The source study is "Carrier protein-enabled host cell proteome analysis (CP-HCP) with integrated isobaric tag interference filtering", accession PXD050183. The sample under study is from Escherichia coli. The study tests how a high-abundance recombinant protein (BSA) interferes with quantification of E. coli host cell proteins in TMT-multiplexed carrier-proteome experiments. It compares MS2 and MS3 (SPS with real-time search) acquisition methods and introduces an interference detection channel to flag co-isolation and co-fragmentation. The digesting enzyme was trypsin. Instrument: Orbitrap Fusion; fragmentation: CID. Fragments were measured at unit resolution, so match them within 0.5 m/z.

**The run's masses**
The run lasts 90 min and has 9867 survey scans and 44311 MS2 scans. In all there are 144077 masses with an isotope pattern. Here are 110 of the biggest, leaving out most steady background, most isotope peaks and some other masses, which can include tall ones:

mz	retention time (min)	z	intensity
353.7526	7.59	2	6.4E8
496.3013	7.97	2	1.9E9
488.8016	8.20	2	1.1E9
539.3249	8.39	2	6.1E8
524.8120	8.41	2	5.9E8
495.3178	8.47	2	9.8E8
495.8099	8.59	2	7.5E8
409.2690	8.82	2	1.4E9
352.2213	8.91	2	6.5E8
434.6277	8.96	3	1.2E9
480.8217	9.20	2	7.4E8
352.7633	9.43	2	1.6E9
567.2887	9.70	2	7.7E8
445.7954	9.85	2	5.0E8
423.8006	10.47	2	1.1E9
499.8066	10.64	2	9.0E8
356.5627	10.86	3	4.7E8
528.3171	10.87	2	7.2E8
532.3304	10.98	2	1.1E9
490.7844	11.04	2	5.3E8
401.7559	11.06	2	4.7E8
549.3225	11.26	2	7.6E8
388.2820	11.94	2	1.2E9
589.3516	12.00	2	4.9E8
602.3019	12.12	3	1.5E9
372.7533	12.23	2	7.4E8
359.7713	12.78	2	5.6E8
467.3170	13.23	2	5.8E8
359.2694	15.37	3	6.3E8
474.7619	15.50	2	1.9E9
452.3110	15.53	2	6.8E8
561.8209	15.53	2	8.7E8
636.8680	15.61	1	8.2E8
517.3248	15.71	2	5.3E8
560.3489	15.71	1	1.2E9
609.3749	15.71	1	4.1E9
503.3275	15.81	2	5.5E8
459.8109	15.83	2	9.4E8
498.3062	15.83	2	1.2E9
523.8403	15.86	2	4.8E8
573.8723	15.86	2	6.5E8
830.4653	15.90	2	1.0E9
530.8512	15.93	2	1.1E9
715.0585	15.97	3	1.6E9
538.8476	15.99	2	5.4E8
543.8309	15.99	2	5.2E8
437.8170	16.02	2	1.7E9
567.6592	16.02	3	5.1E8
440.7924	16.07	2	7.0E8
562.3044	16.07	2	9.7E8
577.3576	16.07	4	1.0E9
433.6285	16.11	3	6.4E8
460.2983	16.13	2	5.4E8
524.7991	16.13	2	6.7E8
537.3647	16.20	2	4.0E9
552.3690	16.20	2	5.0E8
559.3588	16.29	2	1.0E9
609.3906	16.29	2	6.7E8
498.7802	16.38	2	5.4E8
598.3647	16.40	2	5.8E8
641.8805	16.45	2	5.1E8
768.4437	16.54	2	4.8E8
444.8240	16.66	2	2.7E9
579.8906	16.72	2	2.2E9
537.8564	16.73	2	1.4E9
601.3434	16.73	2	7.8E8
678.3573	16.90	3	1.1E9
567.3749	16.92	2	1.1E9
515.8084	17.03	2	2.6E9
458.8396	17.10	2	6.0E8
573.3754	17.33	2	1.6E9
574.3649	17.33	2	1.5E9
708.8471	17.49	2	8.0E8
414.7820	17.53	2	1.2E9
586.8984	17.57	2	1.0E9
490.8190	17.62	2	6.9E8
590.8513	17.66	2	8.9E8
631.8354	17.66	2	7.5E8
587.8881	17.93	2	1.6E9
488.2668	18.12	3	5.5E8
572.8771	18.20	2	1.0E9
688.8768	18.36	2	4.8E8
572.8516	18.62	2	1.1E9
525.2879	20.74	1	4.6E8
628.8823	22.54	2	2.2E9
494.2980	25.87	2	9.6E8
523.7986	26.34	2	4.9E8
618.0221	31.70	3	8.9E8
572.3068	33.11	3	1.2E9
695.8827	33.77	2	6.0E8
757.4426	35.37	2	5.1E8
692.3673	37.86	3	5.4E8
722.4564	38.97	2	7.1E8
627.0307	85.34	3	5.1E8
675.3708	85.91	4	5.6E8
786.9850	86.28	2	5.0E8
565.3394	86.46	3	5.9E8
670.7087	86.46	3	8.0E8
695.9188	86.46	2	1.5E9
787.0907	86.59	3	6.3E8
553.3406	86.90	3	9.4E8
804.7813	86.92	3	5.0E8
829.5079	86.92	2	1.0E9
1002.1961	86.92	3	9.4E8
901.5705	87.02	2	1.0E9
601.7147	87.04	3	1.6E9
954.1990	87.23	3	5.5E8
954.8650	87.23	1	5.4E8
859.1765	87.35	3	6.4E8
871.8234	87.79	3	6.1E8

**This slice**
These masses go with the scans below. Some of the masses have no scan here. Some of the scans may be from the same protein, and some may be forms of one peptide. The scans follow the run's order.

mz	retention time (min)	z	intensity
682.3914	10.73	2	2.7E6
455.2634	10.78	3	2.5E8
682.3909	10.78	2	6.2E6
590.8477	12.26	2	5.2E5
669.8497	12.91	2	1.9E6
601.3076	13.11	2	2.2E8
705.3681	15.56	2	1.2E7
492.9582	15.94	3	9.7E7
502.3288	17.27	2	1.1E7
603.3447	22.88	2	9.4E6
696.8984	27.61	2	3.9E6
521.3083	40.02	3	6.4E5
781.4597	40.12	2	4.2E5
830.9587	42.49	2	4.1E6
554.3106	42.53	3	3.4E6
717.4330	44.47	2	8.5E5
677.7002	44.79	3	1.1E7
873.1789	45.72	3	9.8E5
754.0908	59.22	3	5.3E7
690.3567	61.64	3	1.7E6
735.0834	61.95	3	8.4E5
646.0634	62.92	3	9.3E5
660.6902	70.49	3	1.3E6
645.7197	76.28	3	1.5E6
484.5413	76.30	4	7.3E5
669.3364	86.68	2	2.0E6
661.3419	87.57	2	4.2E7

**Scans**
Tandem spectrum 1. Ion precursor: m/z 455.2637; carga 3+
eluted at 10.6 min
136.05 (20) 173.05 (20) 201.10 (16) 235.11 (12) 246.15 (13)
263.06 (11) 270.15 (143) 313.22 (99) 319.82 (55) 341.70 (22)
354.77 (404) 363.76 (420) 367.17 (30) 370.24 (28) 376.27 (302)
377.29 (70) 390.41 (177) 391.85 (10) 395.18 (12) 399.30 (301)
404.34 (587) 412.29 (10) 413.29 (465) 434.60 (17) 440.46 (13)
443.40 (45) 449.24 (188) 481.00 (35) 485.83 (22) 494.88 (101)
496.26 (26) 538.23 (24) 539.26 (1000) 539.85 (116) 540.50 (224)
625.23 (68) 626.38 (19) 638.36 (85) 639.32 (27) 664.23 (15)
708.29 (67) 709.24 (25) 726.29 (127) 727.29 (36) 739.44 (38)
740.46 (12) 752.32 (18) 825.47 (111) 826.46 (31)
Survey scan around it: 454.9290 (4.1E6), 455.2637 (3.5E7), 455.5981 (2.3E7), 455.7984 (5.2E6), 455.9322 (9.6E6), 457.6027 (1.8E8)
Plausible peptides:
  [TMT6plex]-HEETVYK[TMT6plex] | 99%
What each peak is:
136.05	imm Y
270.15	y2²⁺
313.22	b3²⁺
319.82	y3²⁺
354.77	b4-H2O²⁺
363.76	b4²⁺
367.17	b1
370.24	y4²⁺
376.27	y1
377.29	y1+i
404.34	b5-H2O²⁺
413.29	b5²⁺
449.24	parent-H2O³⁺
485.83	b6-H2O²⁺
494.88	b6²⁺
496.26	b2
539.26	y2
625.23	b3
626.38	b3+i
638.36	y3
639.32	y3+i
708.29	b4-H2O
709.24	b4-H2O+i
726.29	b4
727.29	b4+i
739.44	y4
740.46	y4+i
825.47	b5
826.46	b5+i

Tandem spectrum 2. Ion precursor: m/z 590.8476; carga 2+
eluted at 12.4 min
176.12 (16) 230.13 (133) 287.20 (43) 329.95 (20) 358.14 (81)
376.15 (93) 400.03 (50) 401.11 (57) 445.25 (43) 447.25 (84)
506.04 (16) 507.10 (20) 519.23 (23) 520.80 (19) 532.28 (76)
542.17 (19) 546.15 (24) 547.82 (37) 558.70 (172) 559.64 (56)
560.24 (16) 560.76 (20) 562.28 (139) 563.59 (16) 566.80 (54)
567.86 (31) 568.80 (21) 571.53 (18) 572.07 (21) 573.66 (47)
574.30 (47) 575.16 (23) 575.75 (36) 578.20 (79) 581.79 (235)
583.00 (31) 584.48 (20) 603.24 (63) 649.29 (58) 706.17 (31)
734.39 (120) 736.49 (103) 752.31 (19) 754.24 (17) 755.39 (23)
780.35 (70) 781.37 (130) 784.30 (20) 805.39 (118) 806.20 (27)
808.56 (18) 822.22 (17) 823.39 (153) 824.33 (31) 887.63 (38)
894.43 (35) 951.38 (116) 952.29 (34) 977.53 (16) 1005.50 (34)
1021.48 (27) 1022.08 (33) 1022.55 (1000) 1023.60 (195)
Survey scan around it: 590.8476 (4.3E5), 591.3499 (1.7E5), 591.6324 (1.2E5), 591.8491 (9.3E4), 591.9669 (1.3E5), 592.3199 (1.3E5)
Plausible peptides:
  [TMT6plex]-GASSAMAK[TMT6plex] | 99%
What each peak is:
287.20	b1
358.14	b2
376.15	y1
445.25	b3
447.25	y2
532.28	b4
578.20	y3
581.79	parent-H2O²⁺
603.24	b5
649.29	y4
734.39	b6
736.49	y5
805.39	b7
806.20	b7+i
823.39	y6
824.33	y6+i
894.43	y7

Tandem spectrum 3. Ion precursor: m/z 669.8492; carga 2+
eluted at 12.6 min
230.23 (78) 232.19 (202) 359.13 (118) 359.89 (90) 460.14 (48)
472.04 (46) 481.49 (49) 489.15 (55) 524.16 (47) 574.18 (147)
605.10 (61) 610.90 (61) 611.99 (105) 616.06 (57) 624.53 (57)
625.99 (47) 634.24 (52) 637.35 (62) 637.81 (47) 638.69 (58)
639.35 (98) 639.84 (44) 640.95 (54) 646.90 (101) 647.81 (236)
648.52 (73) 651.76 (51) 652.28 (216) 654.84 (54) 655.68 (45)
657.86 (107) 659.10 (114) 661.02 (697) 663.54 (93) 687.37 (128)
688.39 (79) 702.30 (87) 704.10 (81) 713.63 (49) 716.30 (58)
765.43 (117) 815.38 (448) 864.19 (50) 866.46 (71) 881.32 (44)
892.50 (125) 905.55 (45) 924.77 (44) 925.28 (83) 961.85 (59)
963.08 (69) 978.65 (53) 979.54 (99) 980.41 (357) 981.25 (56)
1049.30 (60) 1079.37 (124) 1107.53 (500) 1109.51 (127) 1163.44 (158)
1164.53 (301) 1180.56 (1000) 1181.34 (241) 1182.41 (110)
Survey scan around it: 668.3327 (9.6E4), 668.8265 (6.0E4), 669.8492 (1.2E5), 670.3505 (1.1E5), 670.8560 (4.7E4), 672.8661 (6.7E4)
Plausible peptides:
  [TMT6plex]-ETNIQYEGR | 99%
What each peak is:
232.19	y2
359.13	b1
460.14	b2
524.16	y4
574.18	b3
634.24	y5-H2O
652.28	y5
661.02	parent-H2O²⁺
687.37	b4
765.43	y6
815.38	b5
980.41	y8
981.25	y8+i
1107.53	b7
1164.53	b8

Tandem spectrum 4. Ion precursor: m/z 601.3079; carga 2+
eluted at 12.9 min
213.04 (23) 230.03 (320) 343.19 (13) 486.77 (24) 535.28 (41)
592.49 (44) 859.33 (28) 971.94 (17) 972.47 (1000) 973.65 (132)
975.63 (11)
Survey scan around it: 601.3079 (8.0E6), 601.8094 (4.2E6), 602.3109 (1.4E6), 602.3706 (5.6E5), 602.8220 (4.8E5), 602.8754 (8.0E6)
Plausible peptides:
  [TMT6plex]-NQASNDLPN | 90%
What each peak is:
213.04	y2-NH3
230.03	y2
343.19	y3
592.49	parent-H2O²⁺
859.33	b6
972.47	b7
973.65	b7+i

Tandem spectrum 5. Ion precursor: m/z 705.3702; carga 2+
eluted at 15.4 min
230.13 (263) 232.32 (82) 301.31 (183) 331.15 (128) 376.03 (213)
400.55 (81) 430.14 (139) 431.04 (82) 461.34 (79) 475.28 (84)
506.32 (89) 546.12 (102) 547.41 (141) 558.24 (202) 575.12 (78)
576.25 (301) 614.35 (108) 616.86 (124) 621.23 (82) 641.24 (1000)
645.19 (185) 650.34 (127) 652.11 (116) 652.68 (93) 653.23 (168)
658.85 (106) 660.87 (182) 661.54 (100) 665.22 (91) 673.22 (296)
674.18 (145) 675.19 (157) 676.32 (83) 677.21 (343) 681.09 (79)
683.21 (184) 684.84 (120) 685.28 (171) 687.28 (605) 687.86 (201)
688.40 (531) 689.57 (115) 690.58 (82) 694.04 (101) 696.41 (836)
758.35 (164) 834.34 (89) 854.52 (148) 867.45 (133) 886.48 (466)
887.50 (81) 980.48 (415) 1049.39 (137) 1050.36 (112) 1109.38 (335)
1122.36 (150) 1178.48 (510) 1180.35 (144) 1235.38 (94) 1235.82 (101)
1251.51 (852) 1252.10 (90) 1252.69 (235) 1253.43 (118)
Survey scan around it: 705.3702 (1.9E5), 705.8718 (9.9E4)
Compared with scan 3, this peptide measures about 71.04 Da heavier. The peaks in common include that scan's y2, y5 and y8. Moved by the same mass: that scan's b1 to 430.14 (b2 here), b3 to 645.19 (b4 here), b4 to 758.35 (b5 here), b5 to 886.48 (b6 here), b7 to 1178.48 (b8 here).
Plausible peptides:
  [TMT6plex]-AETNIQYEGR | 99%
What each peak is:
232.32	y2
301.31	b1
430.14	b2
645.19	b4
652.11	y5
696.41	parent-H2O²⁺
758.35	b5
886.48	b6
887.50	b6+i
980.48	y8
1049.39	b7
1050.36	b7+i
1109.38	y9
1178.48	b8
1235.38	b9

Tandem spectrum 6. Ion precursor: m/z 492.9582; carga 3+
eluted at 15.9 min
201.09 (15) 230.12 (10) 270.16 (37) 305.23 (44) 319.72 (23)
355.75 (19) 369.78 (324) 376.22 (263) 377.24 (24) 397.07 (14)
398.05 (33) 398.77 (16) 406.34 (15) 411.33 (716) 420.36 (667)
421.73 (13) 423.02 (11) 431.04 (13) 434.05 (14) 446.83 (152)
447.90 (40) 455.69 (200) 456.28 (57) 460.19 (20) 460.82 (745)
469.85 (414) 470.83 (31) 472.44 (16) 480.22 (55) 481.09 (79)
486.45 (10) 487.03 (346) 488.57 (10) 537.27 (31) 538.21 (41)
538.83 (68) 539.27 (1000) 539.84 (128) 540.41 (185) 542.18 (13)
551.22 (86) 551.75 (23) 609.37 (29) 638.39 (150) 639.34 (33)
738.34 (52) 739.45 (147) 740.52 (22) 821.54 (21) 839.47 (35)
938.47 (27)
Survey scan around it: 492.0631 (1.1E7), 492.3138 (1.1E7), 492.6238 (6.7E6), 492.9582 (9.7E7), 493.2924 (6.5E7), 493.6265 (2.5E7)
Compared with scan 1, the neutral mass is about 113.08 Da heavier. Shared peaks include that scan's y1, y2, y2²⁺, y3, y3²⁺ and y4. Shifted by that mass, divided by the ion's charge: that scan's b1 to 480.22 (b2 here), b2 to 609.37 (b3 here), b3 to 738.34 (b4 here), b3²⁺ to 369.78 (b4²⁺ here), b4 to 839.47 (b5 here).
Plausible peptides:
  [TMT6plex]-LHEETVYK[TMT6plex] | 99%
What each peak is:
270.16	y2²⁺
305.23	b3²⁺
319.72	y3²⁺
369.78	b4²⁺
376.22	y1
377.24	y1+i
411.33	b5-H2O²⁺
420.36	b5²⁺
460.82	b6-H2O²⁺
469.85	b6²⁺
480.22	b2
487.03	parent-H2O³⁺
539.27	y2
551.22	b7²⁺
609.37	b3
638.39	y3
639.34	y3+i
738.34	b4
739.45	y4
740.52	y4+i
839.47	b5
938.47	b6

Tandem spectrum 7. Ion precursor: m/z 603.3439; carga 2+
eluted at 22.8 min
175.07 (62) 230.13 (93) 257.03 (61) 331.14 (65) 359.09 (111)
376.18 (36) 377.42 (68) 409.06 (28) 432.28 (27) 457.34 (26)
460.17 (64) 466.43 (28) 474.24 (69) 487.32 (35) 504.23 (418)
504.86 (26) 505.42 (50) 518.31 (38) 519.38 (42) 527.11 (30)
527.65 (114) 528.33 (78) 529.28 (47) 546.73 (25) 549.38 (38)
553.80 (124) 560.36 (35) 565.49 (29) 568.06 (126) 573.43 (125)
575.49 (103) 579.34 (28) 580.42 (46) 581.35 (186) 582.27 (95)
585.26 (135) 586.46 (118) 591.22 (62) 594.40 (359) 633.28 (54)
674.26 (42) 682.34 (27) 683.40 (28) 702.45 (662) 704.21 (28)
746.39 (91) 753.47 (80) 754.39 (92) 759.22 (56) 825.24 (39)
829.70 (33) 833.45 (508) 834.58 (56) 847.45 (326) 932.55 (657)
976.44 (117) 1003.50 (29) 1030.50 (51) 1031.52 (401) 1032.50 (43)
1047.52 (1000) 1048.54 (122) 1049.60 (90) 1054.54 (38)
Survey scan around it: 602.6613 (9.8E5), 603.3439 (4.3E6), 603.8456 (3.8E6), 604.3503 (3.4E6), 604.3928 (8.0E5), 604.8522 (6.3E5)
Plausible peptides:
  [TMT6plex]-ETLEMVVR | 99%
What each peak is:
175.07	y1
331.14	a1
359.09	b1
432.28	a2
460.17	b2
487.32	y4-NH3
504.23	y4
573.43	b3
594.40	parent-H2O²⁺
633.28	y5
702.45	b4
746.39	y6
833.45	b5
834.58	b5+i
847.45	y7
932.55	b6
1003.50	a7
1031.52	b7
1032.50	b7+i

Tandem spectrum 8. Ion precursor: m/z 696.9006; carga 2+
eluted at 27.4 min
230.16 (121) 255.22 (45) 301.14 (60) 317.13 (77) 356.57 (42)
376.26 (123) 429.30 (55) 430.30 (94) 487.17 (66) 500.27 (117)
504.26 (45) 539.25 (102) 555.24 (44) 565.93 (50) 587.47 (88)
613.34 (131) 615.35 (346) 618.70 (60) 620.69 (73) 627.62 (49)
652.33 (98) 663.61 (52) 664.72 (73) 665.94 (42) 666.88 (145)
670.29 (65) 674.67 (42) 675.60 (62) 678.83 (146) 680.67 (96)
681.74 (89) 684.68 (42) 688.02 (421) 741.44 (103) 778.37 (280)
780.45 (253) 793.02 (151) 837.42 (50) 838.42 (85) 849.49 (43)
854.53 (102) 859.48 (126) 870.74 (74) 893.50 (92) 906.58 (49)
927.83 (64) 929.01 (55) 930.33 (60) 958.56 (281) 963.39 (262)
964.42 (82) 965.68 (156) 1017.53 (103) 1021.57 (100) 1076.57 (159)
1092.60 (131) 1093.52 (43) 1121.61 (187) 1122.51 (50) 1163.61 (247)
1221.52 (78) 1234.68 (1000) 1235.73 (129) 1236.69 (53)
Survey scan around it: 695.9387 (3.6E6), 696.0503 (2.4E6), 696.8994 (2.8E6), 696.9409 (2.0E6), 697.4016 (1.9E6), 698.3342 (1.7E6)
Plausible peptides:
  [TMT6plex]-AAGASVFALSNR | 70%
  something else | 30%
What each peak is:
301.14	b1
376.26	y3
429.30	b3
500.27	b4
587.47	b5
688.02	parent-H2O²⁺
893.50	y8
1017.53	b9
1021.57	y10
1092.60	y11
1093.52	y11+i

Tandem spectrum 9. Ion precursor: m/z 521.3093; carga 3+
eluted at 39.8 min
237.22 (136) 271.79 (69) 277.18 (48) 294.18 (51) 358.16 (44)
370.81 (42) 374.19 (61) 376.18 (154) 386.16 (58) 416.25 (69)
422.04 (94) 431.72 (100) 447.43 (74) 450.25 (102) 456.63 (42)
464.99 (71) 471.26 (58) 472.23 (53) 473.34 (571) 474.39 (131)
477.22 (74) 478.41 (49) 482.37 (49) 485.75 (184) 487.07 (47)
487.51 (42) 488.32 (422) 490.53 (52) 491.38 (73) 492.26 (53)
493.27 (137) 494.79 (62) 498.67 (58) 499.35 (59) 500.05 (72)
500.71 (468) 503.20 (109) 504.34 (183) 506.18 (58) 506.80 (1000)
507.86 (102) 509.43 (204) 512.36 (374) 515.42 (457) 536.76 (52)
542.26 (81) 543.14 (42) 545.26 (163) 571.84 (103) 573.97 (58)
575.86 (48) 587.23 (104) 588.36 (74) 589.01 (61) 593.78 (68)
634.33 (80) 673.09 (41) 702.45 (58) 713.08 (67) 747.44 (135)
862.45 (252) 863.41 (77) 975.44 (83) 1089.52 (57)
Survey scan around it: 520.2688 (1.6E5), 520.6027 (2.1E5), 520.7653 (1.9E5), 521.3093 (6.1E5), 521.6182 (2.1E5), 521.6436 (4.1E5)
Plausible peptides:
  [TMT6plex]-QEFIDLNPK[TMT6plex] | 99%
What each peak is:
237.22	y2²⁺
358.16	b1
374.19	b4²⁺
376.18	y1
431.72	b5²⁺
464.99	y6²⁺
473.34	y2
474.39	y2+i
488.32	b6²⁺
515.42	parent-H2O³⁺
545.26	b7²⁺
587.23	y3
634.33	b3
747.44	b4
862.45	b5
863.41	b5+i
975.44	b6
1089.52	b7

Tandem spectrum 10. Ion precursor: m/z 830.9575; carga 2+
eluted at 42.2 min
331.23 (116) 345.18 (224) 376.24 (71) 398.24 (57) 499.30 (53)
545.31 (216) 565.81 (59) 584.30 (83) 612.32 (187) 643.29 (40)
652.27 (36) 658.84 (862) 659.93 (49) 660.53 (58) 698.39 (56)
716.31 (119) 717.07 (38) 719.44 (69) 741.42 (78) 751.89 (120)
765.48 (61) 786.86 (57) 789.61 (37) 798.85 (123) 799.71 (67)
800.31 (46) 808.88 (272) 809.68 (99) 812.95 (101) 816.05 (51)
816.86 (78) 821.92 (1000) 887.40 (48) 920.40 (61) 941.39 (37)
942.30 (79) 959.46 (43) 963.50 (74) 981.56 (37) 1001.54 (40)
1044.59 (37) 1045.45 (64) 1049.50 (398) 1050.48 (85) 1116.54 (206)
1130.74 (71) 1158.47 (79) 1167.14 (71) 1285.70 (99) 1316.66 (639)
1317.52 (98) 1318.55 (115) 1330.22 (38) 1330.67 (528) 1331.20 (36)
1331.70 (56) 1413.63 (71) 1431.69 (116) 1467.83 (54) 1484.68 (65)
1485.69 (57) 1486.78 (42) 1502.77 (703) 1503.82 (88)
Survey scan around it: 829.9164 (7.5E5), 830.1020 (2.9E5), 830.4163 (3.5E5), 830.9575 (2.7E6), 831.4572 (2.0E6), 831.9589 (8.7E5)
Plausible peptides:
  [TMT6plex]-TPAIPYEDLSVAR | 99%
What each peak is:
331.23	b1
345.18	y3
499.30	b3
545.31	y5
584.30	a4
612.32	b4
643.29	y6-NH3
821.92	parent-H2O²⁺
1001.54	b7
1049.50	y9
1050.48	y9+i
1116.54	b8
1316.66	b10
1317.52	b10+i
1330.67	y12
1486.78	b12

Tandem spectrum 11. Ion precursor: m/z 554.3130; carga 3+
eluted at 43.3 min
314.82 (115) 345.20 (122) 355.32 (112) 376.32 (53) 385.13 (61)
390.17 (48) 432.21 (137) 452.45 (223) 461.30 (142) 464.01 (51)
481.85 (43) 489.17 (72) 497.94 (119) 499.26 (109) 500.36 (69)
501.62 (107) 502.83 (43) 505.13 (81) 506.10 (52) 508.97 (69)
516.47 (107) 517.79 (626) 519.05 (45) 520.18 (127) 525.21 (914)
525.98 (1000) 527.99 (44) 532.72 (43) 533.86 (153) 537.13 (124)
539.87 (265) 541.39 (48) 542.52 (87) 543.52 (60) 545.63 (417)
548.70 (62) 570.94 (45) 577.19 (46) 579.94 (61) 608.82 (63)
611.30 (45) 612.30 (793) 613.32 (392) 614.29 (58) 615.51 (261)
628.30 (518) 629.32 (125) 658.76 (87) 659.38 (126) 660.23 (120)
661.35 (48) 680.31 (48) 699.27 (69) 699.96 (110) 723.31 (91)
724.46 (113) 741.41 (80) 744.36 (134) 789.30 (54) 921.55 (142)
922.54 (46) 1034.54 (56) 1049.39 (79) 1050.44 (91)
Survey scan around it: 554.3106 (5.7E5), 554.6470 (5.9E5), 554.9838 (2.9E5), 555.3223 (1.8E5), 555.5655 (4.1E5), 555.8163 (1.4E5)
Same neutral mass as scan 10, in a different charge state. Shared peaks include that scan's b3, b4, y3, y5 and y9.
Plausible peptides:
  [TMT6plex]-TPAIPYEDLSVAR | 99%
What each peak is:
345.20	y3
432.21	y4
499.26	b3
501.62	b7²⁺
525.21	y9²⁺
545.63	y5
612.30	b4
613.32	b4+i
615.51	b9²⁺
658.76	b10²⁺
744.36	b12²⁺
789.30	y7
1049.39	y9

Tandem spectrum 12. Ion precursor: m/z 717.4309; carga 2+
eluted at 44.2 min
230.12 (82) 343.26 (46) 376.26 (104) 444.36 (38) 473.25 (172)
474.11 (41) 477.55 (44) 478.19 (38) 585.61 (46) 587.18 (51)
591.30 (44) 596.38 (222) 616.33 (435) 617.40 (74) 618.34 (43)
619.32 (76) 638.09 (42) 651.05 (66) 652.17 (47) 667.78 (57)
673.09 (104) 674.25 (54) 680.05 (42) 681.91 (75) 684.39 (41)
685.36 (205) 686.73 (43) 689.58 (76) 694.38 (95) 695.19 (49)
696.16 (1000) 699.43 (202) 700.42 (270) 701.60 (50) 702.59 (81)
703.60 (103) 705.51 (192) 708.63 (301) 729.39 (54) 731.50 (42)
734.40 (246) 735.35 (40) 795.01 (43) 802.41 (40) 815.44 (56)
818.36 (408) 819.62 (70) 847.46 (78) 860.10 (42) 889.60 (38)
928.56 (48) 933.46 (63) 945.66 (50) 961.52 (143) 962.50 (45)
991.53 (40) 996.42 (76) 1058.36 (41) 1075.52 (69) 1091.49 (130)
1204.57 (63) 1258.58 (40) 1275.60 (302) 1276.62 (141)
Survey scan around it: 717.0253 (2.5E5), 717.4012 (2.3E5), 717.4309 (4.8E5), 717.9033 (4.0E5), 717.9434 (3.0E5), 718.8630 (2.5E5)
Compared with scan 9, the neutral mass is about 128.06 Da lighter. Recurring here: scan 9's y1 and y2. Shifted by that mass: that scan's b4 to 619.32 (b3 here), b5 to 734.40 (b4 here), b6 to 847.46 (b5 here), b7 to 961.52 (b6 here).
Plausible peptides:
  [TMT6plex]-EFIDLNPK[TMT6plex] | 99%
What each peak is:
376.26	y1
473.25	y2
474.11	y2+i
478.19	a2
591.30	a3
619.32	b3
700.42	y4
701.60	y4+i
708.63	parent-H2O²⁺
734.40	b4
735.35	b4+i
815.44	y5
847.46	b5
928.56	y6
961.52	b6
962.50	b6+i
1075.52	y7

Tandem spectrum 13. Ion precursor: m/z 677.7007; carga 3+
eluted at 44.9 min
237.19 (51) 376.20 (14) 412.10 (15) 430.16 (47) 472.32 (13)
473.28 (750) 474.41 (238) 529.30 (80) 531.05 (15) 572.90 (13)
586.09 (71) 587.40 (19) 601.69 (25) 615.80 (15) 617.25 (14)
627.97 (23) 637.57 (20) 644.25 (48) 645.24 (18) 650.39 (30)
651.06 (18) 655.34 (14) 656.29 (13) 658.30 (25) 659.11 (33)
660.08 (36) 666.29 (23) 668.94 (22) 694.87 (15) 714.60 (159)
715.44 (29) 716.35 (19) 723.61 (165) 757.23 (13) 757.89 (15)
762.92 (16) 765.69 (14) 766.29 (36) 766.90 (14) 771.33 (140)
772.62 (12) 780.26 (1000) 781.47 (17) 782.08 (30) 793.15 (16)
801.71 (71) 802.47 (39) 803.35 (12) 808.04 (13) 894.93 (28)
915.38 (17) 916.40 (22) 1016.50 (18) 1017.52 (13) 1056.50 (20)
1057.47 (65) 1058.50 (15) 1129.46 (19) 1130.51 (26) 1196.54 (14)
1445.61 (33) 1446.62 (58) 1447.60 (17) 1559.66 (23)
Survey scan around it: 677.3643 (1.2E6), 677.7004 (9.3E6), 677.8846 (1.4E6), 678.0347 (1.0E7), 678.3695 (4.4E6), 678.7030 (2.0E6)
Plausible peptides:
  GGDTVTLNETDLTQIPK[TMT6plex] | 99%
What each peak is:
237.19	y2²⁺
430.16	b5
473.28	y2
474.41	y2+i
644.25	b7
645.24	b7+i
650.39	b13-H2O²⁺
714.60	y4 or b14-H2O²⁺
723.61	b14²⁺
771.33	b15-H2O²⁺ or b15-NH3²⁺
780.26	b15²⁺
801.71	y12²⁺
1445.61	b14

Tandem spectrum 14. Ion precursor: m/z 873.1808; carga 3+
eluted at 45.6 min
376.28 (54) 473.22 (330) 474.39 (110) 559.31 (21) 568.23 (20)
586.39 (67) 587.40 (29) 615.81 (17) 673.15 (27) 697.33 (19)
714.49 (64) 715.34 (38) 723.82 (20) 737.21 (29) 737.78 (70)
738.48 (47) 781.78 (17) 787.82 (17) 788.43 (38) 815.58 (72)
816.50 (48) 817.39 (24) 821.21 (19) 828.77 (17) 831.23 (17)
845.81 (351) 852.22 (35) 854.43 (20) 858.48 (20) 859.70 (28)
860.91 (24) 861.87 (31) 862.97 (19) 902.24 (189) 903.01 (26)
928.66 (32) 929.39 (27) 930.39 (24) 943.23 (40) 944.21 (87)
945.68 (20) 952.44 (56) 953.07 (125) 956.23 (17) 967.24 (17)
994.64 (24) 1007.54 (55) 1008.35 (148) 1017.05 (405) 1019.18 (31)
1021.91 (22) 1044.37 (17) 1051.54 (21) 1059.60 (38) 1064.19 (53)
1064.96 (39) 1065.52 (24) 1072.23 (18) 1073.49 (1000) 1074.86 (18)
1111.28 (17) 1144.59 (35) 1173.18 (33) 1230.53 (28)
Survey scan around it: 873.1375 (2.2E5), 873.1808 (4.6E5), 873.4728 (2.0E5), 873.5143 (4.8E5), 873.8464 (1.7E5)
Plausible peptides:
  [TMT6plex]-K[TMT6plex]GGDTVTLNETDLTQIPK[TMT6plex] | 99%
What each peak is:
376.28	y1
473.22	y2
474.39	y2+i
586.39	y3
714.49	y4
715.34	y4+i
815.58	y5
845.81	b12²⁺
902.24	b13²⁺
928.66	y6
952.44	b14²⁺
1008.35	b15-NH3²⁺
1073.49	b16²⁺
1144.59	y8

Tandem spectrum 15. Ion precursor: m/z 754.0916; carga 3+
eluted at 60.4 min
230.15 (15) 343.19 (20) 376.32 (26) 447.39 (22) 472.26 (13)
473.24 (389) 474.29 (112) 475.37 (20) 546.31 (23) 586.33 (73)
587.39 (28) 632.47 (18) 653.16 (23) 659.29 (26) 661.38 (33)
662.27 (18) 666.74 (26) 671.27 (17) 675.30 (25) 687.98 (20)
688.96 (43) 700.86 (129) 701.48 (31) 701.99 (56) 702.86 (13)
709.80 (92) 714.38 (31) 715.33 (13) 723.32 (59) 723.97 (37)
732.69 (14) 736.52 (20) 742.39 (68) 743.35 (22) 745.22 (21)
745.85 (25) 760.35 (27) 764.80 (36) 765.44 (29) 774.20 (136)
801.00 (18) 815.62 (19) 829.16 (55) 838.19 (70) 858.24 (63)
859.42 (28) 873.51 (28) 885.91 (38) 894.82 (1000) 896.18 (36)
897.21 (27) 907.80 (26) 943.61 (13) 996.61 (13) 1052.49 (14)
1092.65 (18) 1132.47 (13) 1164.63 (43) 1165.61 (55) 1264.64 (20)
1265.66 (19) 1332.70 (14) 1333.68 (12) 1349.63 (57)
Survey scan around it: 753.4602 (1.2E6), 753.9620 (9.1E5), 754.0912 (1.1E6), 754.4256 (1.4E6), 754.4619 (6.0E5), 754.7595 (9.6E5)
Against scan 13, this peptide measures about 229.17 Da heavier. Recurring here: that scan's y2. Shifted by that mass, divided by the ion's charge: that scan's b5 to 659.29, b7 to 873.51, b15²⁺ to 894.82.
Plausible peptides:
  [TMT6plex]-GGDTVTLNETDLTQIPK[TMT6plex] | 99%
What each peak is:
376.32	y1
473.24	y2
474.29	y2+i
586.33	y3
587.39	y3+i
659.29	b5
666.74	b11²⁺
714.38	y4
715.33	y4+i
723.32	b12²⁺
760.35	b6
764.80	b13-H2O²⁺
774.20	b13²⁺
873.51	b7
894.82	b15²⁺

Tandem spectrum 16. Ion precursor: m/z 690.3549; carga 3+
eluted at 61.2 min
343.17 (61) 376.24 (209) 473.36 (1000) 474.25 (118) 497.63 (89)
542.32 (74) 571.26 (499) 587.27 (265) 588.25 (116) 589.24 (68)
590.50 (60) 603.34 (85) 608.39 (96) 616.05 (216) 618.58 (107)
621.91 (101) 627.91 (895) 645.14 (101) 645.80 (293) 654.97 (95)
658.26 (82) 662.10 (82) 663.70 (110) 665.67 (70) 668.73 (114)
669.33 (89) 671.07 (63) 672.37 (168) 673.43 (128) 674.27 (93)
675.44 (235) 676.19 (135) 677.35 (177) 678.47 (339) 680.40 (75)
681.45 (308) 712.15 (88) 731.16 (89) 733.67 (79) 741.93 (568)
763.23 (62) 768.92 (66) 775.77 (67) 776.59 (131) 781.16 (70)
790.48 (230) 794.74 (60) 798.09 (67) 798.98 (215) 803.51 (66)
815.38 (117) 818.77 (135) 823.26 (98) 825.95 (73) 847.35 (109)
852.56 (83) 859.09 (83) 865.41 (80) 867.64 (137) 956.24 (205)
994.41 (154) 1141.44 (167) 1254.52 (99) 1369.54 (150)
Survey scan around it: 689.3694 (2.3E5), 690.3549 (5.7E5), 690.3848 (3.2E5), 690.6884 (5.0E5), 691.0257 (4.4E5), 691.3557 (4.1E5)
Against scan 9, this peptide measures about 507.14 Da heavier. The peaks in common include that scan's y1, y2 and y3. Shifted by that mass, divided by the ion's charge: scan 9's b1 to 865.41 (b5 here), b3 to 1141.44 (b7 here), b4 to 1254.52 (b8 here), b4²⁺ to 627.91 (b8²⁺ here), b5 to 1369.54 (b9 here).
Plausible peptides:
  [TMT6plex]-DMTC[Carbamidomethyl]QEFIDLNPK[TMT6plex] | 99%
What each peak is:
376.24	y1
473.36	y2
474.25	y2+i
497.63	b6²⁺
571.26	b7²⁺
587.27	y3
588.25	y3+i
603.34	y8²⁺
627.91	b8²⁺
741.93	b10²⁺
798.98	b11²⁺
815.38	y5
847.35	b5-H2O or b12²⁺
865.41	b5
994.41	b6
1141.44	b7
1254.52	b8
1369.54	b9

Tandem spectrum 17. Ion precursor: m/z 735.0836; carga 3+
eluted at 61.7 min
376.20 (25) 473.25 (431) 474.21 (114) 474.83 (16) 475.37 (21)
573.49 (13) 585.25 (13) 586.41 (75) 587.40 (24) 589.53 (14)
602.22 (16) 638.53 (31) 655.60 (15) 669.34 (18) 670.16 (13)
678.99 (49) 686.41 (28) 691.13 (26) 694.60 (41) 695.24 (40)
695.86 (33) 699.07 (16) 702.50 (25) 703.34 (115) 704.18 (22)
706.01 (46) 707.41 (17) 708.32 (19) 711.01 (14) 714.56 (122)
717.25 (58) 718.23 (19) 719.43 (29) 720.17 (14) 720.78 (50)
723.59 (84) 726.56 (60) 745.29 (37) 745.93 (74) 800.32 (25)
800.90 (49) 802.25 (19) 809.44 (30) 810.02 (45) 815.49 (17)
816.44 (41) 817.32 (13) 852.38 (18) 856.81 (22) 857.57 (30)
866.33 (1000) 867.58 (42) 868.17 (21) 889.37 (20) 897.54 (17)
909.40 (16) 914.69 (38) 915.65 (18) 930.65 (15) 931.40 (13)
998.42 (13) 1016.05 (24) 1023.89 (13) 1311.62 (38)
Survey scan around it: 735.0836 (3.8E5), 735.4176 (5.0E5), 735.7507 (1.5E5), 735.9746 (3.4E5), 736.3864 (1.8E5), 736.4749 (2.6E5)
Relative to scan 15, this peptide measures about 57.02 Da lighter. Recurring here: scan 15's y1, y2, y3 and y4. Shifted by that mass, divided by the ion's charge: that scan's b6 to 703.34 (b5 here), b7 to 816.44 (b6 here), b11²⁺ to 638.53 (b10²⁺ here), b13²⁺ to 745.29 (b12²⁺ here), b15²⁺ to 866.33 (b14²⁺ here).
Plausible peptides:
  [TMT6plex]-GDTVTLNETDLTQIPK[TMT6plex] | 99%
What each peak is:
376.20	y1
473.25	y2
474.21	y2+i
586.41	y3
587.40	y3+i
638.53	b10²⁺
703.34	b5
704.18	b5+i
714.56	y4
745.29	b12²⁺
809.44	b13²⁺
816.44	b6
817.32	b6+i
866.33	b14²⁺
914.69	b15²⁺

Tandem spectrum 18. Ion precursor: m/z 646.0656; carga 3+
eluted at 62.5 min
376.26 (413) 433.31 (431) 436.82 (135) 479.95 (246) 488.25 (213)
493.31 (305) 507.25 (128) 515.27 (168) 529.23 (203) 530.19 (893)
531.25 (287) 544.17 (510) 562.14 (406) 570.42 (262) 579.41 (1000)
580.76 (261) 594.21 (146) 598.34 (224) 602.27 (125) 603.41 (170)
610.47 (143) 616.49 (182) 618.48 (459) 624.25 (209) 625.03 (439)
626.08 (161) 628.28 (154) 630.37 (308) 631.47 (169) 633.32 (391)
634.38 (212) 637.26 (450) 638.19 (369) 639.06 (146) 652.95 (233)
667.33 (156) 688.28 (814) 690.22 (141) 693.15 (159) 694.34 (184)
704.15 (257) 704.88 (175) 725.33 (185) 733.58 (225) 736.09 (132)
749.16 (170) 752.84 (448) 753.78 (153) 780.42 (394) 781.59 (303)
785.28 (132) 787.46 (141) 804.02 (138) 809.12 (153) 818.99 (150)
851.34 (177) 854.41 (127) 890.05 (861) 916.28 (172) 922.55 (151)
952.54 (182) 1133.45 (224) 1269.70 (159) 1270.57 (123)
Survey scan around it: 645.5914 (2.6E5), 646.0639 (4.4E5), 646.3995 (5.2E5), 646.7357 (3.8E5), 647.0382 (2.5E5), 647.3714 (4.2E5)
Plausible peptides:
  [TMT6plex]-ISTAINEVVLHPGK[TMT6plex] | 99%
What each peak is:
376.26	y1
433.31	y2
479.95	b7²⁺
529.23	b8²⁺
530.19	y3
602.27	b4
667.33	y4
704.15	b11²⁺
752.84	b12²⁺
780.42	y5
1269.70	b10
1270.57	b10+i

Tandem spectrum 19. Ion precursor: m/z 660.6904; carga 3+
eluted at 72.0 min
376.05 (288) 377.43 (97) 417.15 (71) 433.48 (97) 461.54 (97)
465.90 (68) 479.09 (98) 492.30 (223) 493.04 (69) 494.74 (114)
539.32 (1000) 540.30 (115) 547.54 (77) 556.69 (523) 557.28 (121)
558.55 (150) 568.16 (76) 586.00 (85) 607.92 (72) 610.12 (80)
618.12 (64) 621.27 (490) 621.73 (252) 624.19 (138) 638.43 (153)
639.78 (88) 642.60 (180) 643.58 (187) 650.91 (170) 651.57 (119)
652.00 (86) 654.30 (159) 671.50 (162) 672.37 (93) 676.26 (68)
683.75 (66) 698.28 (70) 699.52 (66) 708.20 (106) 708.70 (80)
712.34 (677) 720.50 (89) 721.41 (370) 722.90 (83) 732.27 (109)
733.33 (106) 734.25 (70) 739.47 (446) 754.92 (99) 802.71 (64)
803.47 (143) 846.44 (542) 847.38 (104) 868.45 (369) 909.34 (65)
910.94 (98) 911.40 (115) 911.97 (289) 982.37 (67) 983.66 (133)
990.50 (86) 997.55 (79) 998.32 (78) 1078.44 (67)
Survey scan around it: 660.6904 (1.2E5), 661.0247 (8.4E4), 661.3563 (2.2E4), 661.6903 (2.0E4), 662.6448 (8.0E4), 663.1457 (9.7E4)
Relative to scan 6, the neutral mass is about 503.20 Da heavier. Recurring here: that scan's y2, y3 and y4. Shifted by that mass, divided by the ion's charge: scan 6's b3²⁺ to 556.69 (b6²⁺ here), b4²⁺ to 621.27 (b7²⁺ here), b6²⁺ to 721.41 (b9²⁺ here).
Plausible peptides:
  [TMT6plex]-WWMLHEETVYK[TMT6plex] | 99%
What each peak is:
492.30	b5²⁺
539.32	y2
540.30	y2+i
556.69	b6²⁺
621.27	b7²⁺
624.19	y8²⁺
638.43	y3
712.34	b9-H2O²⁺
721.41	b9²⁺
739.47	y4
846.44	b4
847.38	b4+i
868.45	y5
997.55	y6

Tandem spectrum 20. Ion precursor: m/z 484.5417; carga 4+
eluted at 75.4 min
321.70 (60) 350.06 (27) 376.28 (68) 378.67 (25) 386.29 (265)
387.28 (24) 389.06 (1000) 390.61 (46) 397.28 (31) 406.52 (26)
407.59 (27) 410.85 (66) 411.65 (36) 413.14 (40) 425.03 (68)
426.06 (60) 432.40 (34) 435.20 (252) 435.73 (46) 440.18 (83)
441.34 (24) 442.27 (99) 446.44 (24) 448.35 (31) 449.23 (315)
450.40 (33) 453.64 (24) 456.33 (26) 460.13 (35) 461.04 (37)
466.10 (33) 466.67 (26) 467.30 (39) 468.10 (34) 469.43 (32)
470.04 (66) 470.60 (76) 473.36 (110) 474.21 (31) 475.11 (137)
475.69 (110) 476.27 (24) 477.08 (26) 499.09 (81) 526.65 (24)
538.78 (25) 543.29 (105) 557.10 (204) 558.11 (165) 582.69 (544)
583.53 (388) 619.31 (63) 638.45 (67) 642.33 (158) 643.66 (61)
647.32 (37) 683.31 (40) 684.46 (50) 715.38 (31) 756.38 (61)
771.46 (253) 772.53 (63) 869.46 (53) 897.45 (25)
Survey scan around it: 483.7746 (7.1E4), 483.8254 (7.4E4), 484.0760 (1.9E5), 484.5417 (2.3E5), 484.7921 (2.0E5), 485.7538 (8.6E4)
Plausible peptides:
  [TMT6plex]-LAEVEPALAEVAHK[TMT6plex] | 99%
What each peak is:
376.28	y1
386.29	a2 or b5²⁺
389.06	y9³⁺
442.27	y6²⁺
499.09	y7²⁺
543.29	b3
582.69	y9²⁺
642.33	b4
771.46	b5
772.53	b5+i

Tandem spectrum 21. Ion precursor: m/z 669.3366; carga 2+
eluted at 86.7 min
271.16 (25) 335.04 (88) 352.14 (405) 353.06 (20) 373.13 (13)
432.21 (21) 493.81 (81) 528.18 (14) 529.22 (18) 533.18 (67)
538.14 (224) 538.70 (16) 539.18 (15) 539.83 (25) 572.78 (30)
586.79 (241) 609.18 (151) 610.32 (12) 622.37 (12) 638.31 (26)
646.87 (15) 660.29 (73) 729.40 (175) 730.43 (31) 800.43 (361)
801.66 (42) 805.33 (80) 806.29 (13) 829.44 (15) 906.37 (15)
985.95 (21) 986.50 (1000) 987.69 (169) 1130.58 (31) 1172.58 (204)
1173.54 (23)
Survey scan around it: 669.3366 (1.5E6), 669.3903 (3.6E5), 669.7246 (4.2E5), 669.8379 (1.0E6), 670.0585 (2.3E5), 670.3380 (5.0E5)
Plausible peptides:
  [TMT6plex]-AMTPVAWWM[Oxidation] | 99%
What each peak is:
335.04	y2-NH3
352.14	y2
353.06	y2+i
432.21	b2
533.18	b3
538.14	y3
609.18	y4
610.32	y4+i
660.29	parent-H2O²⁺
729.40	b5
730.43	b5+i
800.43	b6
805.33	y6
806.29	y6+i
986.50	b7
987.69	b7+i
1172.58	b8
1173.54	b8+i

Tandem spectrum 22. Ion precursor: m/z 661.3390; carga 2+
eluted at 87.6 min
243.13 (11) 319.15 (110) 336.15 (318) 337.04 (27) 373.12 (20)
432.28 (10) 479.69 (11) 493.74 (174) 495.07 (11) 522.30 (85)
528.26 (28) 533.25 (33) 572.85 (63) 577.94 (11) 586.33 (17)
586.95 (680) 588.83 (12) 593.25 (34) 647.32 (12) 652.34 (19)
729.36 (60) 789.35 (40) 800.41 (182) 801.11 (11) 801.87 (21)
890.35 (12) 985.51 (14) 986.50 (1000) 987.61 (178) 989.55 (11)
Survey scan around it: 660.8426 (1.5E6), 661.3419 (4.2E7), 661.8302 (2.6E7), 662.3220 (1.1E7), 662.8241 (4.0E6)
Relative to scan 21, the neutral mass is about 16.00 Da lighter. The peaks in common include that scan's b3, b5, b6 and b7. Shifted by that mass: scan 21's y2 to 336.15, y3 to 522.30, y4 to 593.25, y6 to 789.35.
Plausible peptides:
  [TMT6plex]-AMTPVAWWM | 99%
What each peak is:
319.15	y2-NH3
336.15	y2
522.30	y3
533.25	b3
593.25	y4
729.36	b5
789.35	y6
800.41	b6
986.50	b7
987.61	b7+i

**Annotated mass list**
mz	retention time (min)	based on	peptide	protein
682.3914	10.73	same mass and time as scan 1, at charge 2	[TMT6plex]-HEETVYK[TMT6plex]	hdeB
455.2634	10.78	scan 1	[TMT6plex]-HEETVYK[TMT6plex]	hdeB
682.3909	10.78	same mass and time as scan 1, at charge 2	[TMT6plex]-HEETVYK[TMT6plex]	hdeB
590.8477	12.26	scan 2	[TMT6plex]-GASSAMAK[TMT6plex]	amiA
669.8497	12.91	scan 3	[TMT6plex]-ETNIQYEGR	dadA
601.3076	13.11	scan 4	[TMT6plex]-NQASNDLPN	hdeB
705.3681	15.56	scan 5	[TMT6plex]-AETNIQYEGR	dadA
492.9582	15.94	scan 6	[TMT6plex]-LHEETVYK[TMT6plex]	hdeB
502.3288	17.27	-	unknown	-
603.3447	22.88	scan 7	[TMT6plex]-ETLEMVVR	dadA
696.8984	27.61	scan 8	[TMT6plex]-AAGASVFALSNR (uncertain)	amiA, if the peptide is right
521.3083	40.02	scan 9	[TMT6plex]-QEFIDLNPK[TMT6plex]	hdeB
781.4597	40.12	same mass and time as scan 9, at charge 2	[TMT6plex]-QEFIDLNPK[TMT6plex]	hdeB
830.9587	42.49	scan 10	[TMT6plex]-TPAIPYEDLSVAR	dadA
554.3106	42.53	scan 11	[TMT6plex]-TPAIPYEDLSVAR	dadA
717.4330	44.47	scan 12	[TMT6plex]-EFIDLNPK[TMT6plex]	hdeB
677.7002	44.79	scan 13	GGDTVTLNETDLTQIPK[TMT6plex]	hdeB
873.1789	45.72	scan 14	[TMT6plex]-K[TMT6plex]GGDTVTLNETDLTQIPK[TMT6plex]	hdeB
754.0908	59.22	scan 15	[TMT6plex]-GGDTVTLNETDLTQIPK[TMT6plex]	hdeB
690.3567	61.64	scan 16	[TMT6plex]-DMTC[Carbamidomethyl]QEFIDLNPK[TMT6plex]	hdeB
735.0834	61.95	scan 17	[TMT6plex]-GDTVTLNETDLTQIPK[TMT6plex]	hdeB
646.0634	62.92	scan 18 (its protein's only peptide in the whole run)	[TMT6plex]-ISTAINEVVLHPGK[TMT6plex]	nadK (rests on one peptide)
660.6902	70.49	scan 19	[TMT6plex]-WWMLHEETVYK[TMT6plex]	hdeB
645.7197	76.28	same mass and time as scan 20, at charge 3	[TMT6plex]-LAEVEPALAEVAHK[TMT6plex]	dadA
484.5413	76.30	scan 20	[TMT6plex]-LAEVEPALAEVAHK[TMT6plex]	dadA
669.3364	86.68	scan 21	[TMT6plex]-AMTPVAWWM[Oxidation]	hdeB
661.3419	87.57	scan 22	[TMT6plex]-AMTPVAWWM	hdeB

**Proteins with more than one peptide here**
- Scans 1, 4, 6, 9, 12, 13, 14, 15, 16, 17, 19, 21 and 22: 11 peptides of Acid stress chaperone HdeB (hdeB, P0AET2). These scans cover residues 36-82 and 100-108 of its 108 residues.
- Scans 3, 5, 7, 10, 11 and 20: 5 peptides of D-amino acid dehydrogenase (dadA, P0A6J7). These scans cover residues 124-133, 172-185, 329-336 and 402-414 of its 432 residues.